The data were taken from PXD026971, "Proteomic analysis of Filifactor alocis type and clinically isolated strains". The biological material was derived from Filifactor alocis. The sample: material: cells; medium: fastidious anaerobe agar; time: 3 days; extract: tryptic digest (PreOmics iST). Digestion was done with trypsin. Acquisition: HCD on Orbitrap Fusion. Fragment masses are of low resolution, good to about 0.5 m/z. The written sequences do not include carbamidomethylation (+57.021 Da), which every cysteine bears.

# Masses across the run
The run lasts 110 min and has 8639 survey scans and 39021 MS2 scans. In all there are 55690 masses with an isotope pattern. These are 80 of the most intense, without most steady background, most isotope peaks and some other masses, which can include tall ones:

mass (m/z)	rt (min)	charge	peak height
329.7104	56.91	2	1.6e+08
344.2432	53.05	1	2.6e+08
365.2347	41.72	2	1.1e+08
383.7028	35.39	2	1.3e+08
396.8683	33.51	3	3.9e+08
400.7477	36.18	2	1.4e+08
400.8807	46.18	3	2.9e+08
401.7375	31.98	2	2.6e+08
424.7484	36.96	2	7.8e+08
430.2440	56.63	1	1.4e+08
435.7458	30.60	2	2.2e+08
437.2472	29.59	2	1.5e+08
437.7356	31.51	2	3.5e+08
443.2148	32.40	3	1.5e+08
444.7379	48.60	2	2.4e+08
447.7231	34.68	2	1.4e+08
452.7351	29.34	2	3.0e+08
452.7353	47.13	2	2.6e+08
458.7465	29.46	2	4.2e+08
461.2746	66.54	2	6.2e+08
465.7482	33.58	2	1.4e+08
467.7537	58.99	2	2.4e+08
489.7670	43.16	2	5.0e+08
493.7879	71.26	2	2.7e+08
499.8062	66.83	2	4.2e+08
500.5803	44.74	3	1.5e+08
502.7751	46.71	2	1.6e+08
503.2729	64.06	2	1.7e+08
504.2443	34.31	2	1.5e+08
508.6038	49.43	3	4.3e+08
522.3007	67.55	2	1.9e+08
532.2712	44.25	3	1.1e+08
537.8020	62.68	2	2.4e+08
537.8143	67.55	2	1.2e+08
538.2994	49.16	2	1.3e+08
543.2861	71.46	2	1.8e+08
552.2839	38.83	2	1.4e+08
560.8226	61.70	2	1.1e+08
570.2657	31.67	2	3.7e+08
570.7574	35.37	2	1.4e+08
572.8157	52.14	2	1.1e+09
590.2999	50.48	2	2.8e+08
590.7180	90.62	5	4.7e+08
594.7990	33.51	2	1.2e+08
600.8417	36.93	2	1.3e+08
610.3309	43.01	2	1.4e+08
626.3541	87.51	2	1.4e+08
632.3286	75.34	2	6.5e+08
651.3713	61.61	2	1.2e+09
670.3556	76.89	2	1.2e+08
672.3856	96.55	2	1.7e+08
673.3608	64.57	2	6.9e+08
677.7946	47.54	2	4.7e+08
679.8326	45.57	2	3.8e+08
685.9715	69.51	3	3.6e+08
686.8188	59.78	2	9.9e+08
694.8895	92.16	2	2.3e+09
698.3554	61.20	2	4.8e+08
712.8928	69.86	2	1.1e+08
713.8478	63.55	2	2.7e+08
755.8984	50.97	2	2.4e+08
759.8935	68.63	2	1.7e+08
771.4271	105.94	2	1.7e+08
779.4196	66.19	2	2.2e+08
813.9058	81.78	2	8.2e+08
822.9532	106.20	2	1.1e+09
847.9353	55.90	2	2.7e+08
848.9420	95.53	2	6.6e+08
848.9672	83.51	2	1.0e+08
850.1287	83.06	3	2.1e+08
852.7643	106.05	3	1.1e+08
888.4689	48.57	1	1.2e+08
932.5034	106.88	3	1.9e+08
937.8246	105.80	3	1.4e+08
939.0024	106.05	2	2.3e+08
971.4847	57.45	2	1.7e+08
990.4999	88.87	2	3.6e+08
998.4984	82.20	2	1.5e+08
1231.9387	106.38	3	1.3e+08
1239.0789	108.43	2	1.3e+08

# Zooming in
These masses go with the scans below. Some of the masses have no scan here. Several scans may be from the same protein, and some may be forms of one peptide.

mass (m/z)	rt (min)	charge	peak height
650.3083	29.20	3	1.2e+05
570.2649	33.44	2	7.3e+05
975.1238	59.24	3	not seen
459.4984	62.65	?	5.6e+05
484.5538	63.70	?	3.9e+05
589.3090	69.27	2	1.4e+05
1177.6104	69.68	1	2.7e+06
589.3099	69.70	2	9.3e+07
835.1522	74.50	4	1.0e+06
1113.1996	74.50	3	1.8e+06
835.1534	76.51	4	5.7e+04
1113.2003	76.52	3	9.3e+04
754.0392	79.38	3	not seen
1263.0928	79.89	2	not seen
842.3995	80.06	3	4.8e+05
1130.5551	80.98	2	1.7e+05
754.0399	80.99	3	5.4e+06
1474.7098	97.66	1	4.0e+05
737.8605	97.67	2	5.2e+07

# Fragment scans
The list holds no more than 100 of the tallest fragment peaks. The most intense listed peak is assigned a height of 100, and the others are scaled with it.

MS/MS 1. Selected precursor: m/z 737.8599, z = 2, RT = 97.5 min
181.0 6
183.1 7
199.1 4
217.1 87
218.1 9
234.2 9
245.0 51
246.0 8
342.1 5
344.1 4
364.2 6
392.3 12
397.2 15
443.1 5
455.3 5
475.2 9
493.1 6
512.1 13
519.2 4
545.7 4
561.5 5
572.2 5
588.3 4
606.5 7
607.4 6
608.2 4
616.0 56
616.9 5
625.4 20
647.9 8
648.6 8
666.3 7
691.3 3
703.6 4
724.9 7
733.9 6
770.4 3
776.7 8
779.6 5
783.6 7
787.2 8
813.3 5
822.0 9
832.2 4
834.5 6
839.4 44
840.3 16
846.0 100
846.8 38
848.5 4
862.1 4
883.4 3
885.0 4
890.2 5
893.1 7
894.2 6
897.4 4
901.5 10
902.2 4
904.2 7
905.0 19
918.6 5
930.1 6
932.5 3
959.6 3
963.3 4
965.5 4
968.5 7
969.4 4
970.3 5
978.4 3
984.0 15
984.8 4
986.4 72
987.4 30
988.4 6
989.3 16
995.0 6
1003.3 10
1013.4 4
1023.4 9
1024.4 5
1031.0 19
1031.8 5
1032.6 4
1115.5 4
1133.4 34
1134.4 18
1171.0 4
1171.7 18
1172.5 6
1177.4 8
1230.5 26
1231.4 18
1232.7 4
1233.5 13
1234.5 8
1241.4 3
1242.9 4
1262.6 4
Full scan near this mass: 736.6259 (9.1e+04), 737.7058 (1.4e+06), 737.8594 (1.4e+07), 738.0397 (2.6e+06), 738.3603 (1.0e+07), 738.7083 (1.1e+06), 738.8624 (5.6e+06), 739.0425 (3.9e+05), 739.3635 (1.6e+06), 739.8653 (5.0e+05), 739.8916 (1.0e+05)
Likeliest peptide: DEPFFTIIDYSK - confident, 99%
Source protein: Amidinotransferase family protein (HMPREF0389_00349, D6GRZ3)
Peak assignments: 234.2 [y2+] | 397.2 [y3+] | 512.1 [y4+] | 625.4 [y5+] | 839.4 [y7+] | 986.4 [y8+] | 1133.4 [y9+] | 1230.5 [y10+] | 616.0 [y10++] | 245.0 [b2+] | 342.1 [b3+] | 963.3 [b8+] | 1115.5 [y9-H2O+] | 832.2 [b7-H2O+] | 217.1 [a2+] | 840.3 [y7+ 13C] | 987.4 [y8+ 13C] | 1134.4 [y9+ 13C] | 1231.4 [y10+ 13C]

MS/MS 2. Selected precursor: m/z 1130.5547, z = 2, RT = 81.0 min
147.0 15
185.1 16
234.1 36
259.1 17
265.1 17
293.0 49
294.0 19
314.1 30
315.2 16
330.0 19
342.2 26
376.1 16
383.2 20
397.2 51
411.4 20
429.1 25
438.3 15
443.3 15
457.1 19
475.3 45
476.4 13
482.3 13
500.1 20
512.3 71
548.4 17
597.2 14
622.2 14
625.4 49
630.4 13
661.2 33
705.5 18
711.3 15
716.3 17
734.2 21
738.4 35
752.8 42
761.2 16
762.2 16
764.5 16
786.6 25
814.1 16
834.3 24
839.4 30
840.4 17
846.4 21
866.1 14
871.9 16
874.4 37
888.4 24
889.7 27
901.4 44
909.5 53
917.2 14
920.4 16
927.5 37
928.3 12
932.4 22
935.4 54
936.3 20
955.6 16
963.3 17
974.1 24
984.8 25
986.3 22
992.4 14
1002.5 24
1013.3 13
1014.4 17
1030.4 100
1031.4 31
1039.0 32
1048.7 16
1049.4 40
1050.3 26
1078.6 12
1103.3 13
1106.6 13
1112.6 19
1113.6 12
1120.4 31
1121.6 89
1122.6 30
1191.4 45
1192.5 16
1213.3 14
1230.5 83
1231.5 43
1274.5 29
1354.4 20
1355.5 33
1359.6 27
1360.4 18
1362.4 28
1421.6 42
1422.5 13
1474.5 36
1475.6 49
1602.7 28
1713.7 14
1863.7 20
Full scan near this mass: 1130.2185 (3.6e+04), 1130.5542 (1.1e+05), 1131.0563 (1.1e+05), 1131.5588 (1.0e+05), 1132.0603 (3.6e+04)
Against scan 1, this peptide measures about 785.39 Da heavier. Shared peaks include that scan's y2+, y3+, y4+, y5+, y7+, y8+ and y10+. Moved by the same mass: that scan's b2+ to 1030.4 (b9+ here).
Likeliest peptide: IAEESQKDEPFFTIIDYSK - confident, 99%
Source protein: Amidinotransferase family protein (HMPREF0389_00349, D6GRZ3)
Peak assignments: 147.0 [y1+] | 234.1 [y2+] | 397.2 [y3+] | 512.3 [y4+] | 625.4 [y5+] | 738.4 [y6+] | 839.4 [y7+] | 986.3 [y8+] | 1230.5 [y10+] | 1359.6 [y11+] | 1474.5 [y12+] | 1602.7 [y13+] | 909.5 [y15++] | 974.1 [y16++] | 1039.0 [y17++] | 185.1 [b2+] | 314.1 [b3+] | 443.3 [b4+] | 786.6 [b7+] | 901.4 [b8+] | 1030.4 [b9+] | 1274.5 [b11+] | 1421.6 [b12+] | 1863.7 [b16+] | 1013.3 [b9-NH3+] | 866.1 [y14++ or b15-H2O++] | 1121.6 [precursor-H2O++] | 840.4 [y7+ 13C] | 1031.4 [b9+ 13C] | 1231.5 [y10+ 13C] | 1360.4 [y11+ 13C] | 1422.5 [b12+ 13C]

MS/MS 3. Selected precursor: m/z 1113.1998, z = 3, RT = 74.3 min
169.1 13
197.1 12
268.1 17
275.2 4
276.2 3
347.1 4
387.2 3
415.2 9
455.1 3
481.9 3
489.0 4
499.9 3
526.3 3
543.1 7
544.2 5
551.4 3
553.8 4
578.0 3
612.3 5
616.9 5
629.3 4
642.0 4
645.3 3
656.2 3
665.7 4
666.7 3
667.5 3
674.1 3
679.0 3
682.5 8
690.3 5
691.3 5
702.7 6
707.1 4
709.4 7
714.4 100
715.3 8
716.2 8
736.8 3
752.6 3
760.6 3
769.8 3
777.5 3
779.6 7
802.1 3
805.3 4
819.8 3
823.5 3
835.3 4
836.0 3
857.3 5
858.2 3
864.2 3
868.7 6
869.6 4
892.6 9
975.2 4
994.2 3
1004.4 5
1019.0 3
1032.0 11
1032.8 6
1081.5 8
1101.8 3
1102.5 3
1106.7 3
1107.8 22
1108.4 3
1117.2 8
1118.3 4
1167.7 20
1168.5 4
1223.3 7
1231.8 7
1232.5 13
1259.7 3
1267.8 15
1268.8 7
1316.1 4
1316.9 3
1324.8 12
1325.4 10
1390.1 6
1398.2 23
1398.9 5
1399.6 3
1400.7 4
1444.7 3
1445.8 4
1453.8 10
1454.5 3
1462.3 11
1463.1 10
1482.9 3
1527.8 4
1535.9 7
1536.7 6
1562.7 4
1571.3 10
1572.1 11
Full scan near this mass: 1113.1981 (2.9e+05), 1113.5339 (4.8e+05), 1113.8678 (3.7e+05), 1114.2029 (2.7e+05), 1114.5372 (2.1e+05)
Likeliest peptide: PVAFQFNAETAVNNVYQNNDNRDVNEVQK - confident, 99%
Source protein: Amidinotransferase family protein (HMPREF0389_00349, D6GRZ3)
Peak assignments: 275.2 [y2+] | 1444.7 [y12+] | 1032.0 [y17++] | 1081.5 [y18++] | 1117.2 [y19++] | 1167.7 [y20++] | 1232.5 [y21++] | 1267.8 [y22++] | 1324.8 [y23++] | 1398.2 [y24++] | 1462.3 [y25++] | 1535.9 [y26++] | 1571.3 [y27++] | 197.1 [b2+] | 268.1 [b3+] | 415.2 [b4+] | 690.3 [b6+] | 1482.9 [b26++] | 526.3 [b5-NH3+] | 169.1 [a2+] | 1445.8 [y12+ 13C]

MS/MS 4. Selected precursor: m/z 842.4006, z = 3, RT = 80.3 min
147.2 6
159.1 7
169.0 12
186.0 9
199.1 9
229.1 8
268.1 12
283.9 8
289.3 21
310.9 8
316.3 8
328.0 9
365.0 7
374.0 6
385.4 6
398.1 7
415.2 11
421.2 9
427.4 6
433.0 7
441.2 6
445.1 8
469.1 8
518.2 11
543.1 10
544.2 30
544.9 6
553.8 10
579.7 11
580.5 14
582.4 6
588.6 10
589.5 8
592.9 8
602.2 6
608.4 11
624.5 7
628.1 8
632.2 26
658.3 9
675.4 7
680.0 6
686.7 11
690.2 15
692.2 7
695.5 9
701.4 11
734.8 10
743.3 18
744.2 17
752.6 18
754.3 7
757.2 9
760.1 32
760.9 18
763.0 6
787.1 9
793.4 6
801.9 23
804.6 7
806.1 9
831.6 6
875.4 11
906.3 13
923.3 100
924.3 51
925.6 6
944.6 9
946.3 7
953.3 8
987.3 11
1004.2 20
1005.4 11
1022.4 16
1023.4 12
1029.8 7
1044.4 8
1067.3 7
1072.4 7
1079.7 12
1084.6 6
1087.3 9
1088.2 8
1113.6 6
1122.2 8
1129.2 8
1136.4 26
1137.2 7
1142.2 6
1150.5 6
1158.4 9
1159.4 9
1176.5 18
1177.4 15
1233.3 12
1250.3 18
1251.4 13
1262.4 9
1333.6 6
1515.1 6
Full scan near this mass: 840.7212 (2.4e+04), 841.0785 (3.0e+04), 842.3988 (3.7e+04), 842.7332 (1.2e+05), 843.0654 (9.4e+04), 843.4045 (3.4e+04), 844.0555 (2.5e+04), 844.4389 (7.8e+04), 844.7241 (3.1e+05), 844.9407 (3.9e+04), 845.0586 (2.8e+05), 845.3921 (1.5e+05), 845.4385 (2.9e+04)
Compared with scan 3, the neutral mass is about 812.40 Da lighter. Recurring here: that scan's b3+, b4+ and b6+. Moved by the same mass, divided by the ion's charge: that scan's y12+ to 632.2 (y5+ here), y18++ to 675.4 (y11++ here).
Likeliest peptide: PVAFQFNAETAVNNVYQNNDNR - confident, 99%
Source protein: Amidinotransferase family protein (HMPREF0389_00349, D6GRZ3)
Peak assignments: 289.3 [y2+] | 518.2 [y4+] | 632.2 [y5+] | 760.1 [y6+] | 923.3 [y7+] | 1022.4 [y8+] | 1136.4 [y9+] | 1250.3 [y10+] | 675.4 [y11++] | 268.1 [b3+] | 415.2 [b4+] | 543.1 [b5+] | 690.2 [b6+] | 875.4 [b8+] | 1176.5 [b11+] | 588.6 [b11++] | 695.5 [b13++] | 801.9 [b15++] | 906.3 [y7-NH3+] | 987.3 [b9-NH3+] | 579.7 [b11-H2O++] | 169.0 [a2+] | 743.3 [y6-NH3+ or b14-H2O++] | 752.6 [b14++ or y13-H2O++] | 924.3 [y7+ 13C] | 1023.4 [y8+ 13C] | 1137.2 [y9+ 13C] | 1177.4 [b11+ 13C] | 1251.4 [y10+ 13C]

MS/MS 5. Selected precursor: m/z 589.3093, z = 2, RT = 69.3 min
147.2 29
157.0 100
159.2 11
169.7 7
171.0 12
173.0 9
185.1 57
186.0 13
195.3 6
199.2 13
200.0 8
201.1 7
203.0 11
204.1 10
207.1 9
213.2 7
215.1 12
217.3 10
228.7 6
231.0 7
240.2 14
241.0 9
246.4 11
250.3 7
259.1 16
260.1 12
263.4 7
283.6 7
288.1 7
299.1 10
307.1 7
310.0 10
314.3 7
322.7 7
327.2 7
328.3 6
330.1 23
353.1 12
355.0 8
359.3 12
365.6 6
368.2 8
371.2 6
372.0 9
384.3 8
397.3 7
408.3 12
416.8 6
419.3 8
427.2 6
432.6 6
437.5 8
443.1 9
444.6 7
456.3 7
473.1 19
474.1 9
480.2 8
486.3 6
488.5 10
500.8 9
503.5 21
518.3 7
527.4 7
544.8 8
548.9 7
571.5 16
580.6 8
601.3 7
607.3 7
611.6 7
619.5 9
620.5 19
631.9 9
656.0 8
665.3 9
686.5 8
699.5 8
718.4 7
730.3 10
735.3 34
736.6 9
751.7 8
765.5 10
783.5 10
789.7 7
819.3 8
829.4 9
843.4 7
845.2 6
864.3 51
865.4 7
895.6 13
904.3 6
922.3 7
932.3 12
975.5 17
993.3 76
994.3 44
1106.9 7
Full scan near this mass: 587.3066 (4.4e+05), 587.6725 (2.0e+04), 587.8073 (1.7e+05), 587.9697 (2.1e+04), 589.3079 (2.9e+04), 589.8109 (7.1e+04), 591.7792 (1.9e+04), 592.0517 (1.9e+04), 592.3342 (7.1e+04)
Likeliest peptide: ALEEFDNLVK - confident, 99%
Source protein: Amidinotransferase family protein (HMPREF0389_00349, D6GRZ3)
Peak assignments: 473.1 [y4+] | 735.3 [y6+] | 368.2 [y6++] | 864.3 [y7+] | 993.3 [y8+] | 185.1 [b2+] | 443.1 [b4+] | 819.3 [b7+] | 932.3 [b8+] | 718.4 [y6-NH3+] | 157.0 [a2+] | 359.3 [y3+ or y6-H2O++] | 865.4 [y7+ 13C] | 994.3 [y8+ 13C]

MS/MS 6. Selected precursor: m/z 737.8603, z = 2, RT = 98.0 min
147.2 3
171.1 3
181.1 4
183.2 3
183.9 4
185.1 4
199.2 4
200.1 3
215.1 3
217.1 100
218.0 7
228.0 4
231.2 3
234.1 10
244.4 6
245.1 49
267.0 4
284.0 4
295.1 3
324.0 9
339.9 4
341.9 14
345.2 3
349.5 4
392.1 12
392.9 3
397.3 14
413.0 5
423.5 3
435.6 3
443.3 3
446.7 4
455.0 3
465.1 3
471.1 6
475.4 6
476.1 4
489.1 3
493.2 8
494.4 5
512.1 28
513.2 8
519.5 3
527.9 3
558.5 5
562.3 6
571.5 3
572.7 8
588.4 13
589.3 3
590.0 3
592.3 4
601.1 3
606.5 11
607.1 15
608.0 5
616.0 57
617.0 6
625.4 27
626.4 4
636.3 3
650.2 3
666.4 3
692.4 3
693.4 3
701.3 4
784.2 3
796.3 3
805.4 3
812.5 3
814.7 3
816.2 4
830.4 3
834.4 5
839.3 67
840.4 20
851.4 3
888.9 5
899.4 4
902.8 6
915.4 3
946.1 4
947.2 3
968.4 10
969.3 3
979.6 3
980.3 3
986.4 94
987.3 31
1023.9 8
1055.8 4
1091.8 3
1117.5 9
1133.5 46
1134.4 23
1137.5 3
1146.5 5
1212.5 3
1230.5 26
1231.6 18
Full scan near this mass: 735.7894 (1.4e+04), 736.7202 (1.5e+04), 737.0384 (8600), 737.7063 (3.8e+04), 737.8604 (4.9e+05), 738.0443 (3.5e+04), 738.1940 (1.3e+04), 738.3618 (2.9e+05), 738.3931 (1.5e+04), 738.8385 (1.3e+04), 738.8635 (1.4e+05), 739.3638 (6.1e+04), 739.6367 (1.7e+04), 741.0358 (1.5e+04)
The same precursor as scan 1 and at about the same time. Shared peaks include that scan's y3+, y4+, y5+, y7+, y8+, y9+, y10+ and y10++.
Likeliest peptide: DEPFFTIIDYSK - confident, 99%
Source protein: Amidinotransferase family protein (HMPREF0389_00349, D6GRZ3)
Peak assignments: 147.2 [y1+] | 234.1 [y2+] | 397.3 [y3+] | 512.1 [y4+] | 625.4 [y5+] | 839.3 [y7+] | 986.4 [y8+] | 1133.5 [y9+] | 1230.5 [y10+] | 616.0 [y10++] | 245.1 [b2+] | 341.9 [b3+] | 489.1 [b4+] | 968.4 [y8-H2O+] | 1212.5 [y10-H2O+] | 324.0 [b3-H2O+] | 471.1 [b4-H2O+] | 217.1 [a2+] | 513.2 [y4+ 13C] | 626.4 [y5+ 13C] | 840.4 [y7+ 13C] | 969.3 [y8-H2O+ 13C] | 987.3 [y8+ 13C] | 1134.4 [y9+ 13C] | 1231.6 [y10+ 13C]

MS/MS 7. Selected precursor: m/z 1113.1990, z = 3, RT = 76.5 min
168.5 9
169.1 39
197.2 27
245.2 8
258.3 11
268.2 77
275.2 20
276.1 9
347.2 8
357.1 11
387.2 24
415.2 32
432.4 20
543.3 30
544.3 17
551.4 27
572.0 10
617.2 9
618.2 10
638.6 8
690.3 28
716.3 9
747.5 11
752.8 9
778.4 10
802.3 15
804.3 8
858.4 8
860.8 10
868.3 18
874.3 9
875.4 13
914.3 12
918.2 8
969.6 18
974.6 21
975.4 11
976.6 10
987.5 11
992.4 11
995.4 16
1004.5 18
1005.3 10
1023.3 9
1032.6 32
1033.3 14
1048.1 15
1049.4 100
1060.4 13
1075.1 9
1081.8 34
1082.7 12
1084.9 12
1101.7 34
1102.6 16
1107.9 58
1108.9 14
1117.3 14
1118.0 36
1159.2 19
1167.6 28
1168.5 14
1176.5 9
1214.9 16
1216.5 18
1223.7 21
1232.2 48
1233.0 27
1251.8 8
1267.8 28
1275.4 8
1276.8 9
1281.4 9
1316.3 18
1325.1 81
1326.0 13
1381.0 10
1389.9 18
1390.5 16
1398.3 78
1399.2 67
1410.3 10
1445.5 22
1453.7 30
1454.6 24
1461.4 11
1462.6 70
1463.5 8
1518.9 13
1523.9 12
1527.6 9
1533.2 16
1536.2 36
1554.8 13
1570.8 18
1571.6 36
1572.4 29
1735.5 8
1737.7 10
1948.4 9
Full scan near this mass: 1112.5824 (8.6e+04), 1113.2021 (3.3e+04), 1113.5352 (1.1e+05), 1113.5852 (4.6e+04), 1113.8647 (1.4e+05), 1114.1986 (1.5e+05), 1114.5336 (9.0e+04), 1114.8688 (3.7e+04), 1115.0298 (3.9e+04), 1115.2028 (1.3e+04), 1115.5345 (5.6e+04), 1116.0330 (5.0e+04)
Same precursor as scan 3, but 2 min later. Shared peaks include that scan's y20++, y21++, y22++, y23++, y24++, y25++, y26++ and y27++.
Likeliest peptide: PVAFQFNAETAVNNVYQNNDNRDVNEVQK - confident, 99%
Source protein: Amidinotransferase family protein (HMPREF0389_00349, D6GRZ3)
Peak assignments: 275.2 [y2+] | 617.2 [y5+] | 716.3 [y6+] | 987.5 [y8+] | 1101.7 [y9+] | 551.4 [y9++] | 1216.5 [y10+] | 1735.5 [y14+] | 868.3 [y14++] | 918.2 [y15++] | 1081.8 [y18++] | 1117.3 [y19++] | 1167.6 [y20++] | 1232.2 [y21++] | 1267.8 [y22++] | 1325.1 [y23++] | 1398.3 [y24++] | 1462.6 [y25++] | 1536.2 [y26++] | 1571.6 [y27++] | 1048.1 [y27+++] | 197.2 [b2+] | 268.2 [b3+] | 415.2 [b4+] | 543.3 [b5+] | 690.3 [b6+] | 804.3 [b7+] | 875.4 [b8+] | 1176.5 [b11+] | 752.8 [b14++] | 802.3 [b15++] | 357.1 [y3-NH3+] | 1554.8 [y13-H2O+] | 858.4 [b8-NH3+] | 169.1 [a2+] | 1004.5 [b9+ or b18++] | 1389.9 [b13+ or y24-NH3++] | 1102.6 [y9+ 13C]

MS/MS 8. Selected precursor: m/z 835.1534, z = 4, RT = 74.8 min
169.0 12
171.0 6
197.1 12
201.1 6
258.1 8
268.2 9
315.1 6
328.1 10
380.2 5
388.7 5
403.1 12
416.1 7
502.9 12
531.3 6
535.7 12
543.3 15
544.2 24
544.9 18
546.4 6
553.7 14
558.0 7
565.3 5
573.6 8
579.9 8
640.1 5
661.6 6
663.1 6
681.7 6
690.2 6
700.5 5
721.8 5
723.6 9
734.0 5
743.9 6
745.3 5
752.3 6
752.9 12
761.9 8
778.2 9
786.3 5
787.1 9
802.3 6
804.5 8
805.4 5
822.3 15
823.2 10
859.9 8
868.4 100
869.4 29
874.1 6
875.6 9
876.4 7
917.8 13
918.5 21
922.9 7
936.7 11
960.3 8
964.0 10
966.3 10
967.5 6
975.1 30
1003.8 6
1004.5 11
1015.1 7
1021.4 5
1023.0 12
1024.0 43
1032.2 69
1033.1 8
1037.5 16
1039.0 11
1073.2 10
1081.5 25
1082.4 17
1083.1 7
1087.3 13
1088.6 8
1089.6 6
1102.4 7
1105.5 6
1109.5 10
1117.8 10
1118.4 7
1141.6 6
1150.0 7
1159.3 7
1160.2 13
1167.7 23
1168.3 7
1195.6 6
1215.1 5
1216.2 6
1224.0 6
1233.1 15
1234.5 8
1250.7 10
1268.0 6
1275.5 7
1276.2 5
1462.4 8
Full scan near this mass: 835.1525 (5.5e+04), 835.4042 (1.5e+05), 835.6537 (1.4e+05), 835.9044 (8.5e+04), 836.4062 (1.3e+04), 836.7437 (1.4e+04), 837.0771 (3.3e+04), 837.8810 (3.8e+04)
Same neutral mass as scan 3, in a different charge state. The peaks in common include scan 3's b2+, b3+, b6+, y17++, y18++, y20++ and y25++.
Likeliest peptide: PVAFQFNAETAVNNVYQNNDNRDVNEVQK - confident, 99%
Source protein: Amidinotransferase family protein (HMPREF0389_00349, D6GRZ3)
Peak assignments: 868.4 [y14++] | 917.8 [y15++] | 975.1 [y16++] | 1032.2 [y17++] | 1081.5 [y18++] | 1167.7 [y20++] | 1462.4 [y25++] | 1024.0 [y26+++] | 197.1 [b2+] | 268.2 [b3+] | 543.3 [b5+] | 690.2 [b6+] | 804.5 [b7+] | 875.6 [b8+] | 1105.5 [b10+] | 1275.5 [b12+] | 752.3 [b14++] | 258.1 [y2-NH3+] | 1023.0 [y17-H2O++] | 786.3 [b7-H2O+] | 1087.3 [b10-H2O+] | 169.0 [a2+] | 787.1 [y13++ or b7-NH3+] | 1004.5 [b9+ or b18++] | 805.4 [b7+ 13C]

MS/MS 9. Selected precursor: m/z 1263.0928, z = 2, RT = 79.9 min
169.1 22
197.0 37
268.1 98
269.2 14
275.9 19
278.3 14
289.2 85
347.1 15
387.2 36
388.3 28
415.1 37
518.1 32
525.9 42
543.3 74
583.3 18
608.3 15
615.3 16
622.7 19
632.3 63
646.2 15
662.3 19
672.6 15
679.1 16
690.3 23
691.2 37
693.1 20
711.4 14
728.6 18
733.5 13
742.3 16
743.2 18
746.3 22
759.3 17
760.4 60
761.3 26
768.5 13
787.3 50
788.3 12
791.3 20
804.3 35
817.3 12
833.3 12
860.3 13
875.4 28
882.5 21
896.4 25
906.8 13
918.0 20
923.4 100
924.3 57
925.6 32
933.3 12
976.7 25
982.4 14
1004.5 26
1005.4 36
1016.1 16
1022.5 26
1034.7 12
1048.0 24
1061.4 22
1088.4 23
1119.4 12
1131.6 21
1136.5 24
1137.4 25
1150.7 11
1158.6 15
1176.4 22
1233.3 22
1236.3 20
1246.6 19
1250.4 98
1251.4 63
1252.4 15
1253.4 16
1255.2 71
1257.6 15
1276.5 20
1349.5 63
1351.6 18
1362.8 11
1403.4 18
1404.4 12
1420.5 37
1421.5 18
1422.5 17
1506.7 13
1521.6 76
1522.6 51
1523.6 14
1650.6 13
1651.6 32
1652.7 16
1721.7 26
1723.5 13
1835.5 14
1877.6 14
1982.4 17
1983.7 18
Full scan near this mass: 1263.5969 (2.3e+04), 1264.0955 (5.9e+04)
The same neutral mass as scan 4, in a different charge state and at about the same time. Shared peaks include scan 4's y2+, y4+, y5+, y6+, y7+, y8+, y9+ and y10+.
Likeliest peptide: PVAFQFNAETAVNNVYQNNDNR - confident, 99%
Source protein: Amidinotransferase family protein (HMPREF0389_00349, D6GRZ3)
Peak assignments: 289.2 [y2+] | 518.1 [y4+] | 632.3 [y5+] | 760.4 [y6+] | 923.4 [y7+] | 1022.5 [y8+] | 1136.5 [y9+] | 1250.4 [y10+] | 1349.5 [y11+] | 1420.5 [y12+] | 1521.6 [y13+] | 1650.6 [y14+] | 1721.7 [y15+] | 1835.5 [y16+] | 197.0 [b2+] | 268.1 [b3+] | 415.1 [b4+] | 543.3 [b5+] | 690.3 [b6+] | 804.3 [b7+] | 875.4 [b8+] | 1004.5 [b9+] | 1176.4 [b11+] | 742.3 [y6-H2O+] | 743.2 [y6-NH3+] | 1119.4 [y9-NH3+] | 787.3 [b7-NH3+] | 1088.4 [b10-NH3+] | 1158.6 [b11-H2O+] | 1257.6 [b12-H2O+] | 169.1 [a2+] | 662.3 [a6+] | 387.2 [a4+ or y3-NH3+] | 761.3 [y6+ 13C] | 788.3 [b7-NH3+ 13C] | 924.3 [y7+ 13C] | 1251.4 [y10+ 13C] | 1421.5 [y12+ 13C] | 1522.6 [y13+ 13C]

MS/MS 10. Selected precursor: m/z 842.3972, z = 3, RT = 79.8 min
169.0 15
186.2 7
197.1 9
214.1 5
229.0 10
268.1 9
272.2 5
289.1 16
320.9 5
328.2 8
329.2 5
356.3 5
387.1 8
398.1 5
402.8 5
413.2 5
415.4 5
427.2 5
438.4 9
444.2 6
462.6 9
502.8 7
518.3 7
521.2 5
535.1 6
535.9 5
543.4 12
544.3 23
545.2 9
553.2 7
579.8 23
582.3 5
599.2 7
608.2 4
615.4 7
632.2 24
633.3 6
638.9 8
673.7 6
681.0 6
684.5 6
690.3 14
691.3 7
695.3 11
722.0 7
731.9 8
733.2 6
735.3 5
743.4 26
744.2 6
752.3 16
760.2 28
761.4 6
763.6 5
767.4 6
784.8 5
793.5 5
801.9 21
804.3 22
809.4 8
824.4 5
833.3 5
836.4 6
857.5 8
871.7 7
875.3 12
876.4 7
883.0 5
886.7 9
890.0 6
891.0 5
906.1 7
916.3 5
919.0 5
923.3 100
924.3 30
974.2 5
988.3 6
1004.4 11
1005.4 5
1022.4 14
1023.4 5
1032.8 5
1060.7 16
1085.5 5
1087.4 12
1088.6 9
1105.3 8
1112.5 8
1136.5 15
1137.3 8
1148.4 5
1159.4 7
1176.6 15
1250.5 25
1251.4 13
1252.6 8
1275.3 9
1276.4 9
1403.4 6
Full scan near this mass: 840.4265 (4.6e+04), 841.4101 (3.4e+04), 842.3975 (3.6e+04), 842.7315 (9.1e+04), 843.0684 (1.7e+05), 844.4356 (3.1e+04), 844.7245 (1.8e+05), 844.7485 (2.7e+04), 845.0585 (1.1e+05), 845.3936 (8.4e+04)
Same neutral mass as scan 9, at another charge and at about the same time. The peaks in common include that scan's b8+, y2+, y5+, y6+, y7+, y8+, y9+ and y10+.
Likeliest peptide: PVAFQFNAETAVNNVYQNNDNR - confident, 99%
Source protein: Amidinotransferase family protein (HMPREF0389_00349, D6GRZ3)
Peak assignments: 289.1 [y2+] | 632.2 [y5+] | 760.2 [y6+] | 923.3 [y7+] | 1022.4 [y8+] | 1136.5 [y9+] | 1250.5 [y10+] | 197.1 [b2+] | 268.1 [b3+] | 690.3 [b6+] | 804.3 [b7+] | 875.3 [b8+] | 438.4 [b8++] | 1105.3 [b10+] | 695.3 [b13++] | 801.9 [b15++] | 1087.4 [b10-H2O+] | 1159.4 [b11-NH3+] | 579.8 [b11-H2O++] | 743.4 [b14-H2O++] | 169.0 [a2+] | 752.3 [b14++ or y13-H2O++] | 1004.4 [b9+ or b18++] | 633.3 [y5+ 13C] | 691.3 [b6+ 13C] | 876.4 [b8+ 13C] | 924.3 [y7+ 13C] | 1023.4 [y8+ 13C] | 1088.6 [b10-H2O+ 13C] | 1137.3 [y9+ 13C] | 1251.4 [y10+ 13C]

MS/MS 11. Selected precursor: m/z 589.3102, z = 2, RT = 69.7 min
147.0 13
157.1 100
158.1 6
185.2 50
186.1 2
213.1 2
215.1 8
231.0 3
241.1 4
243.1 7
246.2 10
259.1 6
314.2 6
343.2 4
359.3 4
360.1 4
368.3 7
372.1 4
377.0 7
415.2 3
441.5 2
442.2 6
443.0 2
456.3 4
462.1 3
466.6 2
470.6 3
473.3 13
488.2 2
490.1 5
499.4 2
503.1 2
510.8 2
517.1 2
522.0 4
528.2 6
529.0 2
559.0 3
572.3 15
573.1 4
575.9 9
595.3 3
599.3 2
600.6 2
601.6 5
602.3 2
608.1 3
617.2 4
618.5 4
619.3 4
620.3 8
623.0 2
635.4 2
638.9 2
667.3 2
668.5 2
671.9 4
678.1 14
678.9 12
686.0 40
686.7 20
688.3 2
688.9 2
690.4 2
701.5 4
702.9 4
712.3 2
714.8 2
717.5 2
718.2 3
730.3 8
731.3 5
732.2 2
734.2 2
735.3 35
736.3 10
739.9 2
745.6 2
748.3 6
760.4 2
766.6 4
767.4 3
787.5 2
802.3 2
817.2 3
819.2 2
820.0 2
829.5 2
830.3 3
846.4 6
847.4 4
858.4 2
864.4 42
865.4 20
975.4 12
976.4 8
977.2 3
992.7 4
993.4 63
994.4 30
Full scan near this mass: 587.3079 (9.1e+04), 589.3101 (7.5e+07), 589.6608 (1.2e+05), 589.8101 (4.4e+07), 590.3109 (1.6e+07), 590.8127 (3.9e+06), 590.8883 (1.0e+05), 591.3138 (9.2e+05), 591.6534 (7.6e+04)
The same precursor as scan 5 and at about the same time. Recurring here: scan 5's b2+, b7+, y4+, y6+, y7+ and y8+.
Likeliest peptide: ALEEFDNLVK - confident, 99%
Source protein: Amidinotransferase family protein (HMPREF0389_00349, D6GRZ3)
Peak assignments: 147.0 [y1+] | 246.2 [y2+] | 359.3 [y3+] | 473.3 [y4+] | 735.3 [y6+] | 864.4 [y7+] | 993.4 [y8+] | 185.2 [b2+] | 314.2 [b3+] | 819.2 [b7+] | 846.4 [y7-H2O+] | 975.4 [y8-H2O+] | 572.3 [b5-H2O+] | 157.1 [a2+] | 415.2 [a4+] | 736.3 [y6+ 13C] | 865.4 [y7+ 13C] | 994.4 [y8+ 13C]

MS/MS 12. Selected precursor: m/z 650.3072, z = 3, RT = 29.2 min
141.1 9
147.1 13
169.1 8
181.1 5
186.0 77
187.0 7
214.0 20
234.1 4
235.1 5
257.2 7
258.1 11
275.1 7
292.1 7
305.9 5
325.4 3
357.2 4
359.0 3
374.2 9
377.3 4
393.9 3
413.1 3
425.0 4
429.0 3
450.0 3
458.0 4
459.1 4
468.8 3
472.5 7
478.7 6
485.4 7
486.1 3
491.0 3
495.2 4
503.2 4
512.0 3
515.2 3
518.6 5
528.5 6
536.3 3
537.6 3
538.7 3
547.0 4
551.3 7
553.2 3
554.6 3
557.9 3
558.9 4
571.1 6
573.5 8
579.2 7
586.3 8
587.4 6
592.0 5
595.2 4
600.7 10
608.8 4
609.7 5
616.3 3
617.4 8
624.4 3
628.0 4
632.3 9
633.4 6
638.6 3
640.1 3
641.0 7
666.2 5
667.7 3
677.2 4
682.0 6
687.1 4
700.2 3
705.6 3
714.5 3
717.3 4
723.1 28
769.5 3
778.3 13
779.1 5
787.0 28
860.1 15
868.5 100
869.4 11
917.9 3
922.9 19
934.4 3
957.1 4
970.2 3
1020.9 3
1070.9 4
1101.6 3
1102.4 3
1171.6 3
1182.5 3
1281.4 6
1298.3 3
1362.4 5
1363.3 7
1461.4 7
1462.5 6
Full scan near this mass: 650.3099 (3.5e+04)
Relative to scan 7, the neutral mass is about 1388.68 Da lighter. Recurring here: that scan's y2+, y9+, y14++ and y15++.
Likeliest peptide: NVYQNNDNRDVNEVQK - confident, 99%
Source protein: Amidinotransferase family protein (HMPREF0389_00349, D6GRZ3)
Peak assignments: 147.1 [y1+] | 275.1 [y2+] | 374.2 [y3+] | 503.2 [y4+] | 1101.6 [y9+] | 723.1 [y12++] | 787.0 [y13++] | 868.5 [y14++] | 917.9 [y15++] | 214.0 [b2+] | 377.3 [b3+] | 257.2 [y2-H2O+] | 258.1 [y2-NH3+] | 573.5 [y14-H2O+++] | 186.0 [a2+] | 617.4 [y5+ or b10++] | 778.3 [y13-H2O++ or y13-NH3++]

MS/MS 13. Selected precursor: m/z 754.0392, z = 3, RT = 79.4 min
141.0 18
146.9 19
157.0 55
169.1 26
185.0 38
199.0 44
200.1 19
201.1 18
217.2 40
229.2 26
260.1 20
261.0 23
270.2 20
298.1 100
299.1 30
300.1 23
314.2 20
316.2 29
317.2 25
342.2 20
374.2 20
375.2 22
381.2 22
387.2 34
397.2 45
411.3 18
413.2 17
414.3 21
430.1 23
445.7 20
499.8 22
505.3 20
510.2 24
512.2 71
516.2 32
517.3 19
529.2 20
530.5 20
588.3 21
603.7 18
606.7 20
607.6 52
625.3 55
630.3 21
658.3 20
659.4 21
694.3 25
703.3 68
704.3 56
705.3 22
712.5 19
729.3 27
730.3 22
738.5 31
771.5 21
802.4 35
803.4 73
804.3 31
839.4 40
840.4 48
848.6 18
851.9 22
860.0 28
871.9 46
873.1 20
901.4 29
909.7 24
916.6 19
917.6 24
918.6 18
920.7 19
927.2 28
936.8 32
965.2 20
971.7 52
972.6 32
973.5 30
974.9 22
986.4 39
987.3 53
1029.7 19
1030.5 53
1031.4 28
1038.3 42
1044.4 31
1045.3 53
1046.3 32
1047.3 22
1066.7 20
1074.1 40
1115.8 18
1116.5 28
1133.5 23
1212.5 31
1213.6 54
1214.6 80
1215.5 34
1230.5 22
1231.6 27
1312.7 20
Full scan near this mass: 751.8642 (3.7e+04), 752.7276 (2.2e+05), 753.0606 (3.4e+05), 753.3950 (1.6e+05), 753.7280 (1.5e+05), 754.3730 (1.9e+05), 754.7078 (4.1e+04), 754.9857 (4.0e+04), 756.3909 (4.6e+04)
The same neutral mass as scan 2, in a different charge state, but 2 min earlier. Recurring here: that scan's y1+, y3+, y4+, y5+, y7+, y8+, y10+ and y15++.
Likeliest peptide: IAEESQKDEPFFTIIDYSK - confident, 99%
Source protein: Amidinotransferase family protein (HMPREF0389_00349, D6GRZ3)
Peak assignments: 146.9 [y1+] | 397.2 [y3+] | 199.0 [y3++] | 512.2 [y4+] | 625.3 [y5+] | 839.4 [y7+] | 986.4 [y8+] | 1133.5 [y9+] | 1230.5 [y10+] | 802.4 [y13++] | 909.7 [y15++] | 1038.3 [y17++] | 1074.1 [y18++] | 185.0 [b2+] | 314.2 [b3+] | 658.3 [b6+] | 901.4 [b8+] | 516.2 [b9++] | 1116.5 [y9-NH3+] | 157.0 [a2+] | 630.3 [a6+]

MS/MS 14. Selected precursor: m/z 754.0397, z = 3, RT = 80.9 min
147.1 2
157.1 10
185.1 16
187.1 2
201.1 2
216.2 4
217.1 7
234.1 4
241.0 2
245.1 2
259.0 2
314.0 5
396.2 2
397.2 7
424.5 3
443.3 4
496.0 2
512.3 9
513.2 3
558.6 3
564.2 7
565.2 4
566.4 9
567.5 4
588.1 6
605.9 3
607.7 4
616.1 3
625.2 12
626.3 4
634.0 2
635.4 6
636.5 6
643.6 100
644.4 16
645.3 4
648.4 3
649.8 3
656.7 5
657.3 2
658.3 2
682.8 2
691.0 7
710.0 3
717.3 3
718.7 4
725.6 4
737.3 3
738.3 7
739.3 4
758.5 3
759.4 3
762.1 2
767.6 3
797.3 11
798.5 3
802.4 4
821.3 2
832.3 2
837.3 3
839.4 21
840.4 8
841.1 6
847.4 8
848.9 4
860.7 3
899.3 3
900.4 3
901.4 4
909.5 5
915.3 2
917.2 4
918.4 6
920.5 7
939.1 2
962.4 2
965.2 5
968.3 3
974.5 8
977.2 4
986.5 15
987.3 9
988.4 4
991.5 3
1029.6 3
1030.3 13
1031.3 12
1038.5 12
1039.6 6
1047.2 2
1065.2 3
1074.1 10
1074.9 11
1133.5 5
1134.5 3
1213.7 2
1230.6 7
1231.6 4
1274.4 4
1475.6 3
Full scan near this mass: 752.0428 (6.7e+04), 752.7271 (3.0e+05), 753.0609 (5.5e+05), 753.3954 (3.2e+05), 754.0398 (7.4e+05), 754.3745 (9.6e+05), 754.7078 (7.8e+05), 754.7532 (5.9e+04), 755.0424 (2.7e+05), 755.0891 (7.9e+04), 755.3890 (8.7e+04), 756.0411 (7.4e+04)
The same precursor as scan 13. The peaks in common include scan 13's y5+, y7+, y8+, y9+, y10+, y15++, y17++ and y18++.
Likeliest peptide: IAEESQKDEPFFTIIDYSK - confident, 99%
Source protein: Amidinotransferase family protein (HMPREF0389_00349, D6GRZ3)
Peak assignments: 147.1 [y1+] | 234.1 [y2+] | 397.2 [y3+] | 512.3 [y4+] | 625.2 [y5+] | 738.3 [y6+] | 839.4 [y7+] | 986.5 [y8+] | 1133.5 [y9+] | 1230.6 [y10+] | 909.5 [y15++] | 1038.5 [y17++] | 1074.1 [y18++] | 185.1 [b2+] | 443.3 [b4+] | 658.3 [b6+] | 901.4 [b8+] | 564.2 [b10++] | 217.1 [y2-NH3+] | 643.6 [y16-H2O+++] | 157.1 [a2+] | 1030.3 [b9+ or y17-NH3++] | 513.2 [y4+ 13C] | 626.3 [y5+ 13C] | 739.3 [y6+ 13C] | 840.4 [y7+ 13C] | 987.3 [y8+ 13C] | 1134.5 [y9+ 13C] | 1231.6 [y10+ 13C]

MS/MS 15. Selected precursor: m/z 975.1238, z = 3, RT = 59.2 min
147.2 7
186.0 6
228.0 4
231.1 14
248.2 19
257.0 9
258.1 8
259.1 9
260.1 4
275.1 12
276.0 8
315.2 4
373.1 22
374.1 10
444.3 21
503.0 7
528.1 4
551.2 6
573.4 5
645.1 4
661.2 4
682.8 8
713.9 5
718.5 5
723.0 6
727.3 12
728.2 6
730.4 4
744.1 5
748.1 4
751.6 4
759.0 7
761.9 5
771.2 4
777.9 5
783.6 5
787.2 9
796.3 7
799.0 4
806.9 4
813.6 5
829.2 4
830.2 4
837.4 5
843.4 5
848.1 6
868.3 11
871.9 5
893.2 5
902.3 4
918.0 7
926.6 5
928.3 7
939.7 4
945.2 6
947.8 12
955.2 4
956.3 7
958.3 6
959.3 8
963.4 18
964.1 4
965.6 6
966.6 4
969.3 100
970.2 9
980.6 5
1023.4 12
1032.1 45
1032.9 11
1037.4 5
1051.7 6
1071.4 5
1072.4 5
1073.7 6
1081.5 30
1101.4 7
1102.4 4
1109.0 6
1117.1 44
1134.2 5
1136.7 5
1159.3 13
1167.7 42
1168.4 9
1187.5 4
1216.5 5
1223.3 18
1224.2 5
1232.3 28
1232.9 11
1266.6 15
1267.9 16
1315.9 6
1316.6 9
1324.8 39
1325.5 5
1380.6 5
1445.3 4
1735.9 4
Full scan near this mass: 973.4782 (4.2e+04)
Against scan 7, the neutral mass is about 414.23 Da lighter. Shared peaks include that scan's y14++, y15++, y18++, y19++, y20++, y21++, y22++ and y23++.
Likeliest peptide: QFNAETAVNNVYQNNDNRDVNEVQK - confident, 99%
Source protein: Amidinotransferase family protein (HMPREF0389_00349, D6GRZ3)
Peak assignments: 147.2 [y1+] | 275.1 [y2+] | 1216.5 [y10+] | 723.0 [y12++] | 787.2 [y13++] | 1735.9 [y14+] | 868.3 [y14++] | 918.0 [y15++] | 1032.1 [y17++] | 1081.5 [y18++] | 1117.1 [y19++] | 1167.7 [y20++] | 1232.3 [y21++] | 1267.9 [y22++] | 1324.8 [y23++] | 231.1 [b4++] | 1223.3 [y21-H2O++] | 259.1 [b2-NH3+] | 373.1 [b3-NH3+] | 444.3 [b4-NH3+] | 843.4 [b8-H2O+] | 1071.4 [b10-H2O+] | 1266.6 [b22-H2O++] | 248.2 [a2+] | 1023.4 [y17-NH3++ or y17-H2O++]

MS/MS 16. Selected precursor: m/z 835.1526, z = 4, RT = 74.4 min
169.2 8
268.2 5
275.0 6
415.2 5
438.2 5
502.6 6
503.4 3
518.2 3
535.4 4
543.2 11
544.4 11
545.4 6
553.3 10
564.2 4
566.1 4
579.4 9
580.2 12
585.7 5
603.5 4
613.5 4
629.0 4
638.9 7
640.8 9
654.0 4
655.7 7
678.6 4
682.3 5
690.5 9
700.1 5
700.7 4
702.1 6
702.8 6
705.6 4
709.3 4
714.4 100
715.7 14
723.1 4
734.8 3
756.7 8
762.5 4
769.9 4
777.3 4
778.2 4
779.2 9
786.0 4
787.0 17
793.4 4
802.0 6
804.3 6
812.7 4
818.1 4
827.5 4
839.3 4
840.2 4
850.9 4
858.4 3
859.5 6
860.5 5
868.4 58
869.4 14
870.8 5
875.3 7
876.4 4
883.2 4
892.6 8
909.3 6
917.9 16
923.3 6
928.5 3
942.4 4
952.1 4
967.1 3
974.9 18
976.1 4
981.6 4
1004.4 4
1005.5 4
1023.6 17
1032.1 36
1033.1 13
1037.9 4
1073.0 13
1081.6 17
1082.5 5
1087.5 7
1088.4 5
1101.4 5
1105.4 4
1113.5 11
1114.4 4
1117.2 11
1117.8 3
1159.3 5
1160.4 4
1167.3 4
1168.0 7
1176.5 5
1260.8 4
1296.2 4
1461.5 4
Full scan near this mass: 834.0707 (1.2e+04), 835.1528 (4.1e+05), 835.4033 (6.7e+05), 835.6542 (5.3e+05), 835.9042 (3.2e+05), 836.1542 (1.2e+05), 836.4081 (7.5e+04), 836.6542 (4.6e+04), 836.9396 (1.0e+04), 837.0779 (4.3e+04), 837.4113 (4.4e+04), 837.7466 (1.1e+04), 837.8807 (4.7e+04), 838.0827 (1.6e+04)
The same precursor as scan 8 and at about the same time. Shared peaks include that scan's b7+, b8+, b10+, y14++, y15++, y16++, y17++ and y18++.
Likeliest peptide: PVAFQFNAETAVNNVYQNNDNRDVNEVQK - confident, 99%
Source protein: Amidinotransferase family protein (HMPREF0389_00349, D6GRZ3)
Peak assignments: 275.0 [y2+] | 787.0 [y13++] | 868.4 [y14++] | 579.4 [y14+++] | 917.9 [y15++] | 974.9 [y16++] | 1032.1 [y17++] | 1081.6 [y18++] | 1117.2 [y19++] | 268.2 [b3+] | 415.2 [b4+] | 543.2 [b5+] | 690.5 [b6+] | 804.3 [b7+] | 875.3 [b8+] | 1105.4 [b10+] | 553.3 [b10++] | 1176.5 [b11+] | 858.4 [b8-NH3+] | 1087.5 [b10-H2O+] | 169.2 [a2+] | 715.7 [y18-H2O+++ or y18-NH3+++] | 876.4 [b8+ 13C] | 1088.4 [b10-H2O+ 13C]

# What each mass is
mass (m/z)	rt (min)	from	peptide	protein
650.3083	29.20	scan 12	NVYQNNDNRDVNEVQK	Amidinotransferase family protein (D6GRZ3)
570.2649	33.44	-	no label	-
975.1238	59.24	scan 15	QFNAETAVNNVYQNNDNRDVNEVQK	Amidinotransferase family protein (D6GRZ3)
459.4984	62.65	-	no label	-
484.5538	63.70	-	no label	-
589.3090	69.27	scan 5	ALEEFDNLVK	Amidinotransferase family protein (D6GRZ3)
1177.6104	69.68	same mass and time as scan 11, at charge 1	ALEEFDNLVK	Amidinotransferase family protein (D6GRZ3)
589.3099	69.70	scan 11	ALEEFDNLVK	Amidinotransferase family protein (D6GRZ3)
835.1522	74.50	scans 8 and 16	PVAFQFNAETAVNNVYQNNDNRDVNEVQK	Amidinotransferase family protein (D6GRZ3)
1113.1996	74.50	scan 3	PVAFQFNAETAVNNVYQNNDNRDVNEVQK	Amidinotransferase family protein (D6GRZ3)
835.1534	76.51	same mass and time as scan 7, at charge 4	PVAFQFNAETAVNNVYQNNDNRDVNEVQK	Amidinotransferase family protein (D6GRZ3)
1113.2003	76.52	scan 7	PVAFQFNAETAVNNVYQNNDNRDVNEVQK	Amidinotransferase family protein (D6GRZ3)
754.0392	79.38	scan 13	IAEESQKDEPFFTIIDYSK	Amidinotransferase family protein (D6GRZ3)
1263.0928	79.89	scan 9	PVAFQFNAETAVNNVYQNNDNR	Amidinotransferase family protein (D6GRZ3)
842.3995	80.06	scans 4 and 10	PVAFQFNAETAVNNVYQNNDNR	Amidinotransferase family protein (D6GRZ3)
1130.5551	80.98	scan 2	IAEESQKDEPFFTIIDYSK	Amidinotransferase family protein (D6GRZ3)
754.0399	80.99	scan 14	IAEESQKDEPFFTIIDYSK	Amidinotransferase family protein (D6GRZ3)
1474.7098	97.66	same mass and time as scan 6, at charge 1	DEPFFTIIDYSK	Amidinotransferase family protein (D6GRZ3)
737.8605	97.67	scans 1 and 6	DEPFFTIIDYSK	Amidinotransferase family protein (D6GRZ3)

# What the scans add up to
- Scans 1, 2, 3, 4, 5, 6, 7, 8, 9, 10, 11, 12, 13, 14, 15 and 16: 7 peptides of Amidinotransferase family protein (HMPREF0389_00349, D6GRZ3). These scans cover residues 13-41, 43-52 and 114-132 of its 305 residues.